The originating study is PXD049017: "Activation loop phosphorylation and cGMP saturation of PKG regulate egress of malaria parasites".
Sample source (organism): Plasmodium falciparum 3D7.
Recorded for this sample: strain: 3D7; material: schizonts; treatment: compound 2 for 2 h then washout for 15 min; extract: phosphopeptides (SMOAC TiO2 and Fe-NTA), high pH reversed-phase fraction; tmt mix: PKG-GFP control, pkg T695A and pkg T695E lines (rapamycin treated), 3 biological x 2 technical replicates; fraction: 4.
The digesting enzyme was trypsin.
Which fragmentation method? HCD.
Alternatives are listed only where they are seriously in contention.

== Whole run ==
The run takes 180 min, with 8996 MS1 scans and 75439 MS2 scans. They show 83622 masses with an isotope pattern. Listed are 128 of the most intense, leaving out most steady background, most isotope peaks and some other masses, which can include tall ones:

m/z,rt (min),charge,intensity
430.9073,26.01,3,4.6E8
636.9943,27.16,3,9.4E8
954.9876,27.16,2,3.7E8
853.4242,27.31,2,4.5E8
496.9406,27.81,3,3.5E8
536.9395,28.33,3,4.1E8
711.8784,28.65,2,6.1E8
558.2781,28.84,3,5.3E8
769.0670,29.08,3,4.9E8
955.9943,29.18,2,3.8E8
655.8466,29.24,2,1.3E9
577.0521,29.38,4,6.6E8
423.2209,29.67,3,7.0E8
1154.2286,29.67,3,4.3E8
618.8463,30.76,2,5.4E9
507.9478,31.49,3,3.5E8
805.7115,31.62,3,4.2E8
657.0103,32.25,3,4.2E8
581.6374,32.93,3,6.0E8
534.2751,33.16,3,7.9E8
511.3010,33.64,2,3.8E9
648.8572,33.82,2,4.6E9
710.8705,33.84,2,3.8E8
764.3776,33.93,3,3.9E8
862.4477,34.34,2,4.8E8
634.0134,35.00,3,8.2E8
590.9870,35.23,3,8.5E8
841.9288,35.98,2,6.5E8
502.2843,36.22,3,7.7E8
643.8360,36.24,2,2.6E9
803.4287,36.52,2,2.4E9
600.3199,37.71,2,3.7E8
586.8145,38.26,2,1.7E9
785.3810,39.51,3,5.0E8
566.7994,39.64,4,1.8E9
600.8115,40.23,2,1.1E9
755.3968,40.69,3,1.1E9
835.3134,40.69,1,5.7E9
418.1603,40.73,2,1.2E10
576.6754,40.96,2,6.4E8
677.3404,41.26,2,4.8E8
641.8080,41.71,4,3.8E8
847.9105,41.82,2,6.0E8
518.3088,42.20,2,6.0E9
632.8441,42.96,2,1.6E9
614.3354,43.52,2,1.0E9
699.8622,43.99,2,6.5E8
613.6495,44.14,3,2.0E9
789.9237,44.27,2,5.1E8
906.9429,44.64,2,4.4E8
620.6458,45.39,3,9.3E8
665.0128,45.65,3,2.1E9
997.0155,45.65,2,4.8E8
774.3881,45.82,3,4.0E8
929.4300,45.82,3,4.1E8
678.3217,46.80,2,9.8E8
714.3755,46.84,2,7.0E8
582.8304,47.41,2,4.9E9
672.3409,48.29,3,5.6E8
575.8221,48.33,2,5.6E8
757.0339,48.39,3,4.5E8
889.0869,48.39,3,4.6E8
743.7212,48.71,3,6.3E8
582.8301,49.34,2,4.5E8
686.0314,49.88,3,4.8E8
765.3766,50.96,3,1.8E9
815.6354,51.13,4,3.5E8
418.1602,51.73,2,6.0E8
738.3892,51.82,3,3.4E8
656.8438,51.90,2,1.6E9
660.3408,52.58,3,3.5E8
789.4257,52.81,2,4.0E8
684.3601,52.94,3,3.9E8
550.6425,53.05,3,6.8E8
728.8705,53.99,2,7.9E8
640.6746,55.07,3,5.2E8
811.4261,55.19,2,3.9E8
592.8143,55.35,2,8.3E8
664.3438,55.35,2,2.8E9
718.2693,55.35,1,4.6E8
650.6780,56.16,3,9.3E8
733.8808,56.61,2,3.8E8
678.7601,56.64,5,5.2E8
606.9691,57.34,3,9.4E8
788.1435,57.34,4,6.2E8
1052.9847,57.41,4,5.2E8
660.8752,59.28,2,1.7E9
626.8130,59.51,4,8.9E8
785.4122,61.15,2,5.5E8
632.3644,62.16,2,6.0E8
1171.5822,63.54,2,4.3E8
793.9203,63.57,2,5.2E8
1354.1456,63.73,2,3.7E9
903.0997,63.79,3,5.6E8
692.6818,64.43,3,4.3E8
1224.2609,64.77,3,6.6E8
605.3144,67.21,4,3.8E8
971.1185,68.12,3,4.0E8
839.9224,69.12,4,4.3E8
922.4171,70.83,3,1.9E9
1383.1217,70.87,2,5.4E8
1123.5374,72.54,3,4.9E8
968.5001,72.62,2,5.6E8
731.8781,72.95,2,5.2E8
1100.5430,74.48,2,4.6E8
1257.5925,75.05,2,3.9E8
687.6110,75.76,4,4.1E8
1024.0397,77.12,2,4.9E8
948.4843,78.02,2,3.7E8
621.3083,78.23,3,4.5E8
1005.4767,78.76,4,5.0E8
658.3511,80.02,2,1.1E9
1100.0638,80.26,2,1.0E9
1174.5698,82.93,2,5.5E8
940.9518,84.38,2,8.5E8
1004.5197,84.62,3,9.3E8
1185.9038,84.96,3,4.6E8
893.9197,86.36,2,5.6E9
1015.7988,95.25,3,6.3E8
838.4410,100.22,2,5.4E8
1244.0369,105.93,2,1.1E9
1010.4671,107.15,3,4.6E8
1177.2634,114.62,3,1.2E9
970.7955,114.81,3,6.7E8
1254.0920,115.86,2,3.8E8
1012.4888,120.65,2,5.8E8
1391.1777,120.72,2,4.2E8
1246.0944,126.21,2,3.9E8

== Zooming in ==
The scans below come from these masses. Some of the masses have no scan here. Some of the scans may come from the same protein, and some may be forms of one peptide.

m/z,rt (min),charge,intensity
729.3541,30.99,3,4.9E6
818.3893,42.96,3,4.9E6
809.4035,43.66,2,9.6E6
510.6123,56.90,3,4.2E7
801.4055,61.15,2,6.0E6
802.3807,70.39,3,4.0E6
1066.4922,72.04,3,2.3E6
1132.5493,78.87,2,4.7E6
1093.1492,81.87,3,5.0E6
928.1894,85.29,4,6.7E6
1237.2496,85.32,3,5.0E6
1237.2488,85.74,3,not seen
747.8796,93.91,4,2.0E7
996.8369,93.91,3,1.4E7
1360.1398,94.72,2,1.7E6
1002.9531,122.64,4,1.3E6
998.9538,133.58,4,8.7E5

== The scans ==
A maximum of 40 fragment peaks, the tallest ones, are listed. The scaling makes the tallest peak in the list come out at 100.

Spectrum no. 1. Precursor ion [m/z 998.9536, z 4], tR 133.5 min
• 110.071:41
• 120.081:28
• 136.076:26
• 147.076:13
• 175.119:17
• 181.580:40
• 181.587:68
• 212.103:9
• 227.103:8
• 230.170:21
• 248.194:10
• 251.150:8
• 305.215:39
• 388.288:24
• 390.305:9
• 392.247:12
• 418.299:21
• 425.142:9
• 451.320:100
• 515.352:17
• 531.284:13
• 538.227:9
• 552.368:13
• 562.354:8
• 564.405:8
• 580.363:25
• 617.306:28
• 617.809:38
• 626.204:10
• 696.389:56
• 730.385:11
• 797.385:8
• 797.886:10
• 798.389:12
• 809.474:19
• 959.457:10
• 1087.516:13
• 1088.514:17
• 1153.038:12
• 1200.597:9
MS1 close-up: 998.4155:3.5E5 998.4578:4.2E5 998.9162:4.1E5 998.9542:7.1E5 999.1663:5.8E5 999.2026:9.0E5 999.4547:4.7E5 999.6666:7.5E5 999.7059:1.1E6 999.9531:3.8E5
What each peak is: {"y1 +R": 175.119, "y5": 617.306, "y6 +I": 730.385, "y8 +ND": 959.457, "y9 +Q": 1087.516, "y10 +I": 1200.597, "b1 +[+304.2071]-I": 418.299, "b3 +YD": 696.389, "b4 +I": 809.474, "b6^2+ +HD": 531.284, "a1": 390.305, "internal-HDGD": 425.142, "imm. H": 110.071, "imm. Y": 136.076, "tag ion": 305.215, "y9 iso1": 1088.514}
Shortlist:
* [+304.2071]-IYDIHDGDIMDPNS[+79.9663]DDDIINHIQNDIVNNDR (probable, 90%)

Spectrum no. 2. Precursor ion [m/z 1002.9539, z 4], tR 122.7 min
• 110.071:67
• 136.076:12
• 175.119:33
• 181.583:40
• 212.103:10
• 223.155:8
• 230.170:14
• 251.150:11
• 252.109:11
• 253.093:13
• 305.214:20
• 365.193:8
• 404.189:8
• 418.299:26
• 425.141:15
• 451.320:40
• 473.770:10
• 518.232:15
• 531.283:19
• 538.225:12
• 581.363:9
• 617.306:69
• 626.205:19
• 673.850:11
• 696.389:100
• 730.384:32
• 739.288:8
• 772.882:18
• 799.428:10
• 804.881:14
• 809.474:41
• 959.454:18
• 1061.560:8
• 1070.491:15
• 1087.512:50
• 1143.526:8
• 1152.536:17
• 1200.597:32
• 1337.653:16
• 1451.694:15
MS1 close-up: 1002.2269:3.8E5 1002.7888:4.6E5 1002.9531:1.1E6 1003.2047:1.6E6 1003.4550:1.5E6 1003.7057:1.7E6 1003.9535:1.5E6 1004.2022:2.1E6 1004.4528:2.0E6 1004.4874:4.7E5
Relative to scan 1, the neutral mass is about 16.00 Da heavier. The peaks in common include that scan's b4, b6^2+, y1, y5, y6, y8, y9 and y10.
What each peak is: {"y1 +R": 175.119, "y3 +ND": 404.189, "y4 +N": 518.232, "y5 +V": 617.306, "y6 +I": 730.384, "y8 +ND": 959.454, "y9 +Q": 1087.512, "y10 +I": 1200.597, "y11 +H": 1337.653, "y12 +N": 1451.694, "b1 +[+304.2071]-I": 418.299, "b2 +Y": 581.363, "b3 +D": 696.389, "b4 +I": 809.474, "b5^2+ +H": 473.770, "b6 +D": 1061.560, "b6^2+": 531.283, "b9^2+ +GDI": 673.850, "b11^2+ +M[+15.9949]D": 804.881, "y9-NH3": 1070.491, "internal-PN": 212.103, "internal-IH-CO": 223.155, "internal-IH": 251.150, "internal-NH": 252.109, "internal-HD": 253.093, "internal-INH": 365.193, "internal-HDGD": 425.141, "imm. H": 110.071, "imm. Y": 136.076, "tag ion": 305.214}
Shortlist:
* [+304.2071]-IYDIHDGDIM[+15.9949]DPNS[+79.9663]DDDIINHIQNDIVNNDR (secure, 99%)

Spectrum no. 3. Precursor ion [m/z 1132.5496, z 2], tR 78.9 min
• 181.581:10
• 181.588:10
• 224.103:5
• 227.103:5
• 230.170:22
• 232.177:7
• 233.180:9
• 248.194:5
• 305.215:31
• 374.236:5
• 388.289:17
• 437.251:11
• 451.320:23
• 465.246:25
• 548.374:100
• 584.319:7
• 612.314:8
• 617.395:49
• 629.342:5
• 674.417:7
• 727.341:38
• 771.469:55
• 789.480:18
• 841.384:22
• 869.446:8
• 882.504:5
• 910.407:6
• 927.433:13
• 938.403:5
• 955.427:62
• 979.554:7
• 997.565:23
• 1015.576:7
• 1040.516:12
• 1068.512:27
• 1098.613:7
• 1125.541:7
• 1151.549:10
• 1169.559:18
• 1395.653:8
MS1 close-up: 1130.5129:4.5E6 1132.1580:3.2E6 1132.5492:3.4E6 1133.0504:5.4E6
What each peak is: {"y1 +K[+304.2071]": 451.320, "y2 +P": 548.374, "y5 +PGS[+79.9663]": 869.446, "b1 +[+304.2071]-C[+57.0215]": 465.246, "b2 +F": 612.314, "b3 +D": 727.341, "b4 +N": 841.384, "b5 +N": 955.427, "b6 +I": 1068.512, "b7 +T": 1169.559, "b9 +PE": 1395.653, "y3-H3PO4": 617.395, "y4-H3PO4": 674.417, "y5-H3PO4": 771.469, "y7-H3PO4": 997.565, "y8-H3PO4": 1098.613, "b5-NH3": 938.403, "b7-H2O": 1151.549, "a1": 437.251, "a2": 584.319, "a5": 927.433, "a6": 1040.516, "internal-PE": 227.103, "tag ion": 305.215}
Shortlist:
* [+304.2071]-C[+57.0215]FDNNITPEPGS[+79.9663]PK[+304.2071] (secure, 99%)

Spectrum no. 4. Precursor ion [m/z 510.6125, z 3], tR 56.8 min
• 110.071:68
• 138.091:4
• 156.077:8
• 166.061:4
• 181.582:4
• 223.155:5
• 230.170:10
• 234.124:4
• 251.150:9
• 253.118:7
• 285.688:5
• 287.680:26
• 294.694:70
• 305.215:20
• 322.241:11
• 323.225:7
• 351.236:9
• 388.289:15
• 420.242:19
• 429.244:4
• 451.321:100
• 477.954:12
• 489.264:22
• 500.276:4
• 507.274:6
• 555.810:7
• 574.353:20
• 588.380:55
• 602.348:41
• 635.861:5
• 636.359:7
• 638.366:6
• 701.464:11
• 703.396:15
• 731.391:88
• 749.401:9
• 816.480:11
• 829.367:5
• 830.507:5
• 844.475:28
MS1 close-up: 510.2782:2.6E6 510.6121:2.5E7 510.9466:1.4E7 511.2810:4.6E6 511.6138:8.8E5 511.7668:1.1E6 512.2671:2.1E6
What each peak is: {"y1 +K[+304.2071]": 451.321, "y2 +H": 588.380, "y2^2+": 294.694, "y3 +L": 701.464, "y3^2+": 351.236, "y4 +E": 830.507, "b1 +[+304.2071]-D": 420.242, "b4 +S[+79.9663]LE": 829.367, "b2-H3PO4": 489.264, "b3-H3PO4": 602.348, "b4-H3PO4": 731.391, "b5-H3PO4": 844.475, "parent-H3PO4^3+": 477.954, "internal-LH-CO": 223.155, "internal-LH": 251.150, "imm. H": 110.071, "tag ion": 305.215}
Shortlist:
* [+304.2071]-DS[+79.9663]LELHK[+304.2071] (favoured, 70%)
* another sequence or form (outside chance, 30%)

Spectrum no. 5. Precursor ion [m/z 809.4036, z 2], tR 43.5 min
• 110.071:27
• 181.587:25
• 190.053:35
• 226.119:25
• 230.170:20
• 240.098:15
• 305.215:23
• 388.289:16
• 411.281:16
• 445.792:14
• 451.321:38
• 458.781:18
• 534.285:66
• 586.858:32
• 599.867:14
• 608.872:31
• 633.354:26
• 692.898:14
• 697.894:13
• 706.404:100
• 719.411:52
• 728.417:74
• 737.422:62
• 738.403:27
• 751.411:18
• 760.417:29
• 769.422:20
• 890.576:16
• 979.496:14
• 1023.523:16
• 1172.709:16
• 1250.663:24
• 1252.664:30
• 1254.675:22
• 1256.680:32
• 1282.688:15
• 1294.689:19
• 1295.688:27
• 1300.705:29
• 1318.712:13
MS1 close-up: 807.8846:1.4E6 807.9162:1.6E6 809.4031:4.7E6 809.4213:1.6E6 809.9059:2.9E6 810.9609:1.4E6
What each peak is: {"y1 +K[+304.2071]": 451.321, "b1 +[+42.0106]-M[+15.9949]": 190.053, "y5-H3PO4": 890.576, "y5-H3PO4^2+": 445.792, "y8-H3PO4^2+": 608.872, "b2-CH4SO": 240.098, "parent-H3PO4^2+": 760.417, "tag ion": 305.215}
Shortlist:
* [+42.0106]-M[+15.9949]NPQTS[+79.9663]LTRK[+304.2071] (favoured, 80%)
* [+42.0106]-M[+15.9949]NPQTSLT[+79.9663]RK[+304.2071] (outside chance, 10%)
The peaks do not settle the modification site.

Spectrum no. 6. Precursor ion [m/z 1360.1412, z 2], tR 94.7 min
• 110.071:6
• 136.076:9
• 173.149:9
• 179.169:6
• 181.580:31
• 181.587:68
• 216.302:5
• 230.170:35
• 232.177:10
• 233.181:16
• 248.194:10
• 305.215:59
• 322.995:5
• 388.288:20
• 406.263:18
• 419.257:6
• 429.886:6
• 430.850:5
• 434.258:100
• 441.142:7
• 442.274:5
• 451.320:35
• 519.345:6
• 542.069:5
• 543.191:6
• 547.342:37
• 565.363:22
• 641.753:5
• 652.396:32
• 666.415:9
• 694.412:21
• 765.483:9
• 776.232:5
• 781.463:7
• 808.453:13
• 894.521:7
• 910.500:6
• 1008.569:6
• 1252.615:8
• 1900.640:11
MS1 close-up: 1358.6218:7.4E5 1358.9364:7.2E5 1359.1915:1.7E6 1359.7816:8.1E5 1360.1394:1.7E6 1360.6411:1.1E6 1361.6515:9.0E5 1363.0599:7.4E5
What each peak is: {"y1 +K[+304.2071]": 451.320, "y2 +N": 565.363, "y3 +S": 652.396, "y4 +I": 765.483, "y5 +E": 894.521, "y6 +N": 1008.569, "b1 +[+304.2071]-E": 434.258, "b2 +I": 547.342, "b3 +F": 694.412, "b4 +N": 808.453, "b8": 1252.615, "a1": 406.263, "a2": 519.345, "a3": 666.415, "imm. Y": 136.076, "tag ion": 305.215}
Shortlist:
* [+304.2071]-EIFNTNNDEYS[+79.9663]NEISNK[+304.2071] (uncertain, 55%)
* [+304.2071]-EIFNTNNDEY[+79.9663]SNEISNK[+304.2071] (uncertain, 40%)
The peaks do not settle the modification site.

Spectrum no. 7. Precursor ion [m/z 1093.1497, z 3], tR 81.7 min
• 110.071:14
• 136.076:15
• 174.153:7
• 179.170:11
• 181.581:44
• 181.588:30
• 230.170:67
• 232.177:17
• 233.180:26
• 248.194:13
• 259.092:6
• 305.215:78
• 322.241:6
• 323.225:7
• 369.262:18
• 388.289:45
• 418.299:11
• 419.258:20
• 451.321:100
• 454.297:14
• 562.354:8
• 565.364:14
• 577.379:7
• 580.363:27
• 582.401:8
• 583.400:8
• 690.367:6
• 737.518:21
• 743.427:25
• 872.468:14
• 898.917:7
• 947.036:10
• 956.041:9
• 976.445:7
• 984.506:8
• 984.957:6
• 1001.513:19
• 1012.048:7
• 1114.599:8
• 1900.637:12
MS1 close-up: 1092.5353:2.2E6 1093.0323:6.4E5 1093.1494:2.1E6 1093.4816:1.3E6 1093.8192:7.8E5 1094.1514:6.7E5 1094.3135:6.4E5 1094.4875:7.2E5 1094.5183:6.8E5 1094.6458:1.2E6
What each peak is: {"y1 +K[+304.2071]": 451.321, "y2 +E": 580.363, "y3 +Y": 743.427, "y4 +E": 872.468, "y5 +E": 1001.513, "y6 +I": 1114.599, "b1 +[+304.2071]-K[+304.2071]": 737.518, "b1^2+": 369.262, "y2-H2O": 562.354, "b3-H3PO4^2+": 454.297, "imm. Y": 136.076, "tag ion": 305.215}
Shortlist:
* [+304.2071]-K[+304.2071]TS[+79.9663]C[+57.0215]S[+79.9663]ENNDDDEIEEYEK[+304.2071] (favoured, 75%)
* [+304.2071]-K[+304.2071]T[+79.9663]SC[+57.0215]S[+79.9663]ENNDDDEIEEYEK[+304.2071] (outside chance, 10%)
The peaks do not settle the modification site.

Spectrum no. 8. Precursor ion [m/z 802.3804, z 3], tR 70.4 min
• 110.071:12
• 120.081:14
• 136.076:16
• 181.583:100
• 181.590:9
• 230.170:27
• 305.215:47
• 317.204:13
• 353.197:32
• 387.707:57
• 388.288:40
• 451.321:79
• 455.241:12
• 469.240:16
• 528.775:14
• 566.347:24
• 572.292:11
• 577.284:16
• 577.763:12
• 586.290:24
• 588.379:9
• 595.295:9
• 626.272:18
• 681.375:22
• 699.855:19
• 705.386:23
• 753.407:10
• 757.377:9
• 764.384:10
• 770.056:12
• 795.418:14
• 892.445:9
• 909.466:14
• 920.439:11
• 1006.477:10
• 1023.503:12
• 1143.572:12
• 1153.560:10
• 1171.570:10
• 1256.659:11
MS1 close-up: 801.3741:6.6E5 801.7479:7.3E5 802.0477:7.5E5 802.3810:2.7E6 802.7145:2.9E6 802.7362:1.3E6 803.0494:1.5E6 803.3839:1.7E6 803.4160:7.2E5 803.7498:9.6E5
What each peak is: {"y1 +K[+304.2071]": 451.321, "y2 +D": 566.347, "y3 +D": 681.375, "y4 +N": 795.418, "y5 +N": 909.466, "y6 +N": 1023.503, "b3 +[+304.2071]-RED": 705.386, "b3^2+": 353.197, "y6-NH3": 1006.477, "b4-H3PO4^2+": 387.707, "b5-H3PO4^2+": 469.240, "b7-H3PO4": 1171.570, "b7-H3PO4^2+": 586.290, "b7-H2O^2+": 626.272, "b9-H3PO4^2+": 699.855, "imm. F": 120.081, "imm. Y": 136.076, "tag ion": 305.215}
Shortlist:
* [+304.2071]-REDS[+79.9663]YFSINNNDDK[+304.2071] (secure, 99%)

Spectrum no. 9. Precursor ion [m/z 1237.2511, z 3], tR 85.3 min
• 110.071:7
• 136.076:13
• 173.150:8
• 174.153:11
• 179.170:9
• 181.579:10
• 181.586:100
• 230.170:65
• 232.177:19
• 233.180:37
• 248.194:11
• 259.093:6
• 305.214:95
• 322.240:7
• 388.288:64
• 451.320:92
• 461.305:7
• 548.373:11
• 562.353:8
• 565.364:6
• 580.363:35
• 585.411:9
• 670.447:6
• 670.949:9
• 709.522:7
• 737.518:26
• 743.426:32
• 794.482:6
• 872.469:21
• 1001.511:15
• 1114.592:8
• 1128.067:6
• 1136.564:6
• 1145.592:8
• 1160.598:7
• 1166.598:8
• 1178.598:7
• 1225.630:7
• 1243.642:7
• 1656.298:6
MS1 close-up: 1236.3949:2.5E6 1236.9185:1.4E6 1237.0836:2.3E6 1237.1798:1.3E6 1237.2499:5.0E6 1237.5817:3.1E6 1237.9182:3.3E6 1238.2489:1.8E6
What each peak is: {"y1 +K[+304.2071]": 451.320, "y2 +E": 580.363, "y3 +Y": 743.426, "y4 +E": 872.469, "y5 +E": 1001.511, "y6 +I": 1114.592, "y7 +E": 1243.642, "b1 +[+304.2071]-K[+304.2071]": 737.518, "b2^2+ +K[+304.2071]": 585.411, "y2-H2O": 562.353, "y7-H2O": 1225.630, "b4-H3PO4^2+": 670.447, "a1": 709.522, "imm. Y": 136.076, "tag ion": 305.214, "b4-H3PO4^2+ iso1": 670.949}
Shortlist:
* [+304.2071]-K[+304.2071]K[+304.2071]TS[+79.9663]C[+57.0215]S[+79.9663]ENNDDDEIEEYEK[+304.2071] (favoured, 70%)
* [+304.2071]-K[+304.2071]K[+304.2071]T[+79.9663]SC[+57.0215]S[+79.9663]ENNDDDEIEEYEK[+304.2071] (outside chance, 25%)
The peaks do not settle the modification site.

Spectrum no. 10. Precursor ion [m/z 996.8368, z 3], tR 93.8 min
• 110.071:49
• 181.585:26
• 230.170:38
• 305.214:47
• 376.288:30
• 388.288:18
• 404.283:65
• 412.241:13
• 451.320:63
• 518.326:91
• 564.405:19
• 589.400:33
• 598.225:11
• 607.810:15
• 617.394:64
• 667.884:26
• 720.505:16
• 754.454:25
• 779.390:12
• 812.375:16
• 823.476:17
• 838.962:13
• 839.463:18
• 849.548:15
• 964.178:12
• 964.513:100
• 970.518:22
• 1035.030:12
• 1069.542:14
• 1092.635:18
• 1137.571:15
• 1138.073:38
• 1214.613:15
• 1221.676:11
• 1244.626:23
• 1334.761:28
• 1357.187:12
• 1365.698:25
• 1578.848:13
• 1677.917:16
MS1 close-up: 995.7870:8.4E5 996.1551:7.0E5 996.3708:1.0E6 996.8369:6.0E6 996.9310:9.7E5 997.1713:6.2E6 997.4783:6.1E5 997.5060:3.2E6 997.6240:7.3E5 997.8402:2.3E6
What each peak is: {"y1 +K[+304.2071]": 451.320, "y2 +L": 564.405, "y3 +R": 720.505, "y4 +E": 849.548, "y6 +NE": 1092.635, "y7 +E": 1221.676, "y8 +L": 1334.761, "y8^2+": 667.884, "y11^2+ +VQD": 838.962, "b1 +[+304.2071]-V": 404.283, "b2 +N": 518.326, "b3 +V": 617.394, "b4 +H": 754.454, "y16-H3PO4^2+": 1137.571, "b5-H3PO4": 823.476, "b5-H3PO4^2+": 412.241, "b8-H3PO4": 1214.613, "b8-H3PO4^2+": 607.810, "a1": 376.288, "a3": 589.400, "parent-H3PO4^3+": 964.178, "imm. H": 110.071, "tag ion": 305.214, "y11^2+ iso1": 839.463, "y16-H3PO4^2+ iso1": 1138.073}
Shortlist:
* [+304.2071]-VNVHS[+79.9663]FEDVQDLENEERLK[+304.2071] (secure, 99%)

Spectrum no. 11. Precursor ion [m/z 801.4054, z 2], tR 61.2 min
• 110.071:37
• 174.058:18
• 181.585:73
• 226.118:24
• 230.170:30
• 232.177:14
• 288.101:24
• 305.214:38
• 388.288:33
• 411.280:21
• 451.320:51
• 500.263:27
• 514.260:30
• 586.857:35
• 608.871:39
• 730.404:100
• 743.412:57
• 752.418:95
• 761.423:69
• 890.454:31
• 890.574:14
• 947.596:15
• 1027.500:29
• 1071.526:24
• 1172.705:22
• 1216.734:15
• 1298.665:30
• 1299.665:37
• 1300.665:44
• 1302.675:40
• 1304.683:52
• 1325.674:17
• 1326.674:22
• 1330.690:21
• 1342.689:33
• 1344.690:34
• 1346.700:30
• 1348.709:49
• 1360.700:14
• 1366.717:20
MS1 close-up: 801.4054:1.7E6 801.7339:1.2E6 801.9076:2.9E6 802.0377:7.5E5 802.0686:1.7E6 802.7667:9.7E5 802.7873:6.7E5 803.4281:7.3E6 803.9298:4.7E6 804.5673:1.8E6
What each peak is: {"y1 +K[+304.2071]": 451.320, "b1 +[+42.0106]-M": 174.058, "b2 +N": 288.101, "y5-H3PO4": 890.574, "y8-H3PO4": 1216.734, "y8-H3PO4^2+": 608.871, "parent-H3PO4^2+": 752.418, "tag ion": 305.214}
Shortlist:
* [+42.0106]-MNPQTS[+79.9663]LTRK[+304.2071] (favoured, 75%)
* [+42.0106]-MNPQTSLT[+79.9663]RK[+304.2071] (outside chance, 10%)
* another sequence or form (outside chance, 15%)
The peaks do not settle the modification site.

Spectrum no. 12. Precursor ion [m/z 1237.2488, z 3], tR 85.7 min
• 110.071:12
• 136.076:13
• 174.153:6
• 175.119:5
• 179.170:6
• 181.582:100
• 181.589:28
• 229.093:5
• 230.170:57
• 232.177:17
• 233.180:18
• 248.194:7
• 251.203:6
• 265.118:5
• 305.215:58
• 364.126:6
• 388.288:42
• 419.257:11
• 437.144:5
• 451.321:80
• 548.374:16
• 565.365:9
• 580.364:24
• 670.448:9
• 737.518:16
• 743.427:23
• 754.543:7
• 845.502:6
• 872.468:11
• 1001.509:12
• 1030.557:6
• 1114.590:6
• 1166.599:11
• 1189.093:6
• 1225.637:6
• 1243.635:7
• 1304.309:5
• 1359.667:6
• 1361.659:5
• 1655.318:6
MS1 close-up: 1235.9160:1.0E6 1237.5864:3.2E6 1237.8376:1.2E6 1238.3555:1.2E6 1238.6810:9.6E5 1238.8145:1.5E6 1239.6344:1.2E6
What each peak is: {"y1 +K[+304.2071]": 451.321, "y2 +E": 580.364, "y3 +Y": 743.427, "y4 +E": 872.468, "y5 +E": 1001.509, "y6 +I": 1114.590, "y7 +E": 1243.635, "b1 +[+304.2071]-K[+304.2071]": 737.518, "y7-H2O": 1225.637, "b4-H3PO4^2+": 670.448, "imm. Y": 136.076, "tag ion": 305.215}
Shortlist:
* [+304.2071]-K[+304.2071]K[+304.2071]TS[+79.9663]C[+57.0215]S[+79.9663]ENNDDDEIEEYEK[+304.2071] (favoured, 65%)
* [+304.2071]-K[+304.2071]K[+304.2071]T[+79.9663]SC[+57.0215]S[+79.9663]ENNDDDEIEEYEK[+304.2071] (outside chance, 30%)
The peaks do not settle the modification site.

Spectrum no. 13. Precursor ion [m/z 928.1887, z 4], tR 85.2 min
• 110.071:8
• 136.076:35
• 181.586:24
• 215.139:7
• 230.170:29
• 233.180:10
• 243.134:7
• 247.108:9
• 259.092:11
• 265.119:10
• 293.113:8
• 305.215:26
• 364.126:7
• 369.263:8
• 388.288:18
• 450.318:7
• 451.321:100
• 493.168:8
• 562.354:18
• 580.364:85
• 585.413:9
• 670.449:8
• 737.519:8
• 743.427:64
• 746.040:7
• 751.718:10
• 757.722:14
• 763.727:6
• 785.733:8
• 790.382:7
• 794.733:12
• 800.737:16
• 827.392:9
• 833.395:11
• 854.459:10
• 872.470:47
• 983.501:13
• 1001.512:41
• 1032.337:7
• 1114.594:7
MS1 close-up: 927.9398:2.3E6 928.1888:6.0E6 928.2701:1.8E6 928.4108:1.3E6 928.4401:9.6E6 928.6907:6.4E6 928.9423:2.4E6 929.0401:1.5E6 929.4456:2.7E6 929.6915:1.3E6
What each peak is: {"y1 +K[+304.2071]": 451.321, "y2 +E": 580.364, "y3 +Y": 743.427, "y4 +E": 872.470, "y5 +E": 1001.512, "y6 +I": 1114.594, "b1 +[+304.2071]-K[+304.2071]": 737.519, "b1^2+": 369.263, "b2^2+ +K[+304.2071]": 585.413, "y2-H2O": 562.354, "y4-H2O": 854.459, "y5-H2O": 983.501, "b4-H3PO4^2+": 670.449, "internal-EI-CO": 215.139, "internal-EI": 243.134, "internal-EE": 259.092, "internal-EY-CO": 265.119, "internal-EY": 293.113, "imm. Y": 136.076, "tag ion": 305.215}
Shortlist:
* [+304.2071]-K[+304.2071]K[+304.2071]TS[+79.9663]C[+57.0215]S[+79.9663]ENNDDDEIEEYEK[+304.2071] (favoured, 65%)
* [+304.2071]-K[+304.2071]K[+304.2071]T[+79.9663]SC[+57.0215]S[+79.9663]ENNDDDEIEEYEK[+304.2071] (outside chance, 30%)
The peaks do not settle the modification site.

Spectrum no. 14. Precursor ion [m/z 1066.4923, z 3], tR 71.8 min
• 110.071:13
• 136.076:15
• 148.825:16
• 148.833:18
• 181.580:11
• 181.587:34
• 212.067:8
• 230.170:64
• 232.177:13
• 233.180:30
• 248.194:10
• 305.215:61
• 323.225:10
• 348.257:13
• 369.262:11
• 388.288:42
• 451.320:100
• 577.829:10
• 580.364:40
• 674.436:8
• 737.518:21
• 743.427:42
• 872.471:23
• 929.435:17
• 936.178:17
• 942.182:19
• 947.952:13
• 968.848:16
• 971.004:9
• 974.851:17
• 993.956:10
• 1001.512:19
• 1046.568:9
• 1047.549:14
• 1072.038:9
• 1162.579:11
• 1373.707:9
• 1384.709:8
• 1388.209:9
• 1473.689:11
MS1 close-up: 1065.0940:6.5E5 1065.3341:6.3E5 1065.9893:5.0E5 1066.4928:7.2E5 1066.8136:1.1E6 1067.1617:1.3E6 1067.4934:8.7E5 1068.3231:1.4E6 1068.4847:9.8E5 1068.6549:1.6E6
What each peak is: {"y1 +K[+304.2071]": 451.320, "y2 +E": 580.364, "y3 +Y": 743.427, "y4 +E": 872.471, "y5 +E": 1001.512, "y9": 1473.689, "b1 +[+304.2071]-K[+304.2071]": 737.518, "b1^2+": 369.262, "b5-H3PO4^2+": 577.829, "imm. Y": 136.076, "tag ion": 305.215}
Shortlist:
* [+304.2071]-K[+304.2071]TSC[+57.0215]S[+79.9663]ENNDDDEIEEYEK[+304.2071] (uncertain, 45%)
* [+304.2071]-K[+304.2071]TS[+79.9663]C[+57.0215]SENNDDDEIEEYEK[+304.2071] (outside chance, 35%)
* [+304.2071]-K[+304.2071]T[+79.9663]SC[+57.0215]SENNDDDEIEEYEK[+304.2071] (outside chance, 10%)
The peaks do not settle the modification site.

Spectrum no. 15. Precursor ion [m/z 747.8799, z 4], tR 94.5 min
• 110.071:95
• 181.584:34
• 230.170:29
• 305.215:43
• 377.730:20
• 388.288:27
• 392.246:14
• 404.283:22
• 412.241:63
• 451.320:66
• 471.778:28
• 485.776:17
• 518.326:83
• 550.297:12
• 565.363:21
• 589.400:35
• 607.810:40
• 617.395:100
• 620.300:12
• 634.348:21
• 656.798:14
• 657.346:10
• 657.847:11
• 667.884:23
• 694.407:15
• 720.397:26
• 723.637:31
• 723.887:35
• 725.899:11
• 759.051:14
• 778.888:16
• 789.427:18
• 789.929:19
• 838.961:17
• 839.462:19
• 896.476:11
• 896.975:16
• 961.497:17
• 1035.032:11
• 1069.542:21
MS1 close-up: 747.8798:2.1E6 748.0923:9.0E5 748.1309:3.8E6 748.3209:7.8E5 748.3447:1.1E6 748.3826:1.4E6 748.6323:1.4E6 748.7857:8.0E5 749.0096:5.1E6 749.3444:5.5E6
Same neutral mass as scan 10, at another charge. Shared peaks include that scan's b1, b2, b3, y1, y8^2+ and y11^2+.
What each peak is: {"y1 +K[+304.2071]": 451.320, "y8^2+": 667.884, "y10^2+ +QD": 789.427, "y11^2+ +V": 838.961, "y12^2+ +D": 896.476, "b1 +[+304.2071]-V": 404.283, "b2 +N": 518.326, "b3 +V": 617.395, "b4^2+ +H": 377.730, "b8^2+": 656.798, "b5-H3PO4^2+": 412.241, "b6-H3PO4^2+": 485.776, "b7-H3PO4^2+": 550.297, "b8-H3PO4^2+": 607.810, "b9-H3PO4^2+": 657.346, "b11-H3PO4^2+": 778.888, "a3": 589.400, "imm. H": 110.071, "tag ion": 305.215, "b9-H3PO4^2+ iso1": 657.847, "y10^2+ iso1": 789.929, "y11^2+ iso1": 839.462, "y12^2+ iso1": 896.975}
Shortlist:
* [+304.2071]-VNVHS[+79.9663]FEDVQDLENEERLK[+304.2071] (secure, 99%)

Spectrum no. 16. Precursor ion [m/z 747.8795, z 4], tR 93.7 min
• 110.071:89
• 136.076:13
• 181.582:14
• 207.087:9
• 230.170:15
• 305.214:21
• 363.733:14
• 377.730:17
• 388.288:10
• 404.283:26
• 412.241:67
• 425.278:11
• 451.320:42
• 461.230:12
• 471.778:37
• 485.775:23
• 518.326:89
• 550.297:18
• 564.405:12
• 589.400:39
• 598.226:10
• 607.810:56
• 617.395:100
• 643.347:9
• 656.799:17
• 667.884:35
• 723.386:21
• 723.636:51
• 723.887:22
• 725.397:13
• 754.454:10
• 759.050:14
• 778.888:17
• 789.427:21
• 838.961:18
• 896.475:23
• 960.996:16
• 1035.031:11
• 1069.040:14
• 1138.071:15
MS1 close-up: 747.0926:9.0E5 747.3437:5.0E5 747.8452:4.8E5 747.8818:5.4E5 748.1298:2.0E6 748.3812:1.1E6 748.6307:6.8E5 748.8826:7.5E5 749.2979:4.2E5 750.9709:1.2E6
The same neutral mass as scan 10, in a different charge state and at about the same time. Shared peaks include scan 10's b1, b2, b3, b4, y1, y2, y8^2+ and y11^2+.
What each peak is: {"y1 +K[+304.2071]": 451.320, "y2 +L": 564.405, "y4^2+ +ER": 425.278, "y8^2+": 667.884, "y9^2+ +D": 725.397, "y10^2+ +Q": 789.427, "y11^2+ +V": 838.961, "y12^2+ +D": 896.475, "y13^2+ +E": 960.996, "b1 +[+304.2071]-V": 404.283, "b2 +N": 518.326, "b3 +V": 617.395, "b4 +H": 754.454, "b4^2+": 377.730, "b5^2+ +S[+79.9663]": 461.230, "b8^2+ +FED": 656.799, "y15-H3PO4^2+": 1069.040, "b5-H3PO4^2+": 412.241, "b6-H3PO4^2+": 485.775, "b7-H3PO4^2+": 550.297, "b8-H3PO4^2+": 607.810, "b11-H3PO4^2+": 778.888, "a3": 589.400, "parent-H3PO4^4+": 723.386, "imm. H": 110.071, "tag ion": 305.214, "parent-H3PO4^4+ iso1": 723.636, "parent-H3PO4^4+ iso2": 723.887}
Shortlist:
* [+304.2071]-VNVHS[+79.9663]FEDVQDLENEERLK[+304.2071] (secure, 99%)

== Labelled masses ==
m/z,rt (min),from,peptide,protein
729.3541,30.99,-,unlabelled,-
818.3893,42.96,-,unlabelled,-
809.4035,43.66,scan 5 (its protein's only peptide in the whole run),[+42.0106]-M[+15.9949]NPQTS[+79.9663]LTRK[+304.2071] (site uncertain),"Ubiquitin-conjugating enzyme E2, putative (Q8IJ70) (rests on one peptide)"
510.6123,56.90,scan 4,[+304.2071]-DS[+79.9663]LELHK[+304.2071] (uncertain),-
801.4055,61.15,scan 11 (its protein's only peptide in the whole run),[+42.0106]-MNPQTS[+79.9663]LTRK[+304.2071] (site uncertain),"Ubiquitin-conjugating enzyme E2, putative (Q8IJ70) (rests on one peptide)"
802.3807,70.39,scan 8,[+304.2071]-REDS[+79.9663]YFSINNNDDK[+304.2071],"Vacuolar protein sorting-associated protein 33, putative (Q8I2G8)"
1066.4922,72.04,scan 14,[+304.2071]-K[+304.2071]TSC[+57.0215]S[+79.9663]ENNDDDEIEEYEK[+304.2071] (site uncertain),"Vacuolar protein sorting-associated protein 33, putative (Q8I2G8)"
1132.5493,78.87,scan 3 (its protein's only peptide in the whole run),[+304.2071]-C[+57.0215]FDNNITPEPGS[+79.9663]PK[+304.2071],"Vacuolar protein sorting-associated protein VTA1, putative (B9ZSH9) (rests on one peptide)"
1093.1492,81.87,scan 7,[+304.2071]-K[+304.2071]TS[+79.9663]C[+57.0215]S[+79.9663]ENNDDDEIEEYEK[+304.2071] (site uncertain),"Vacuolar protein sorting-associated protein 33, putative (Q8I2G8)"
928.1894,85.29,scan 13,[+304.2071]-K[+304.2071]K[+304.2071]TS[+79.9663]C[+57.0215]S[+79.9663]ENNDDDEIEEYEK[+304.2071] (site uncertain),"Vacuolar protein sorting-associated protein 33, putative (Q8I2G8)"
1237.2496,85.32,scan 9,[+304.2071]-K[+304.2071]K[+304.2071]TS[+79.9663]C[+57.0215]S[+79.9663]ENNDDDEIEEYEK[+304.2071] (site uncertain),"Vacuolar protein sorting-associated protein 33, putative (Q8I2G8)"
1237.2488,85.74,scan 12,[+304.2071]-K[+304.2071]K[+304.2071]TS[+79.9663]C[+57.0215]S[+79.9663]ENNDDDEIEEYEK[+304.2071] (site uncertain),"Vacuolar protein sorting-associated protein 33, putative (Q8I2G8)"
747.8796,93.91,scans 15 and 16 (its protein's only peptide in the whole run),[+304.2071]-VNVHS[+79.9663]FEDVQDLENEERLK[+304.2071],CCT-beta (O97247) (rests on one peptide)
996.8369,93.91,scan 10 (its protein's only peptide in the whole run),[+304.2071]-VNVHS[+79.9663]FEDVQDLENEERLK[+304.2071],CCT-beta (O97247) (rests on one peptide)
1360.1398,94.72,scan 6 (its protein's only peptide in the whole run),[+304.2071]-EIFNTNNDEYS[+79.9663]NEISNK[+304.2071] (site uncertain),"WD repeat-containing protein 79, putative (Q8IKG5) (rests on one peptide)"
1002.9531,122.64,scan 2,[+304.2071]-IYDIHDGDIM[+15.9949]DPNS[+79.9663]DDDIINHIQNDIVNNDR,"WD repeat-containing protein, putative (Q8ILZ2)"
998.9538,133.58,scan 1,[+304.2071]-IYDIHDGDIMDPNS[+79.9663]DDDIINHIQNDIVNNDR,"WD repeat-containing protein, putative (Q8ILZ2)"

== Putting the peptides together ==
- Scans 7, 8, 9, 12, 13 and 14: 3 peptides of Vacuolar protein sorting-associated protein 33, putative (PF3D7_0935200, Q8I2G8). These scans cover residues 447-465 and 524-537 of its 1147 residues.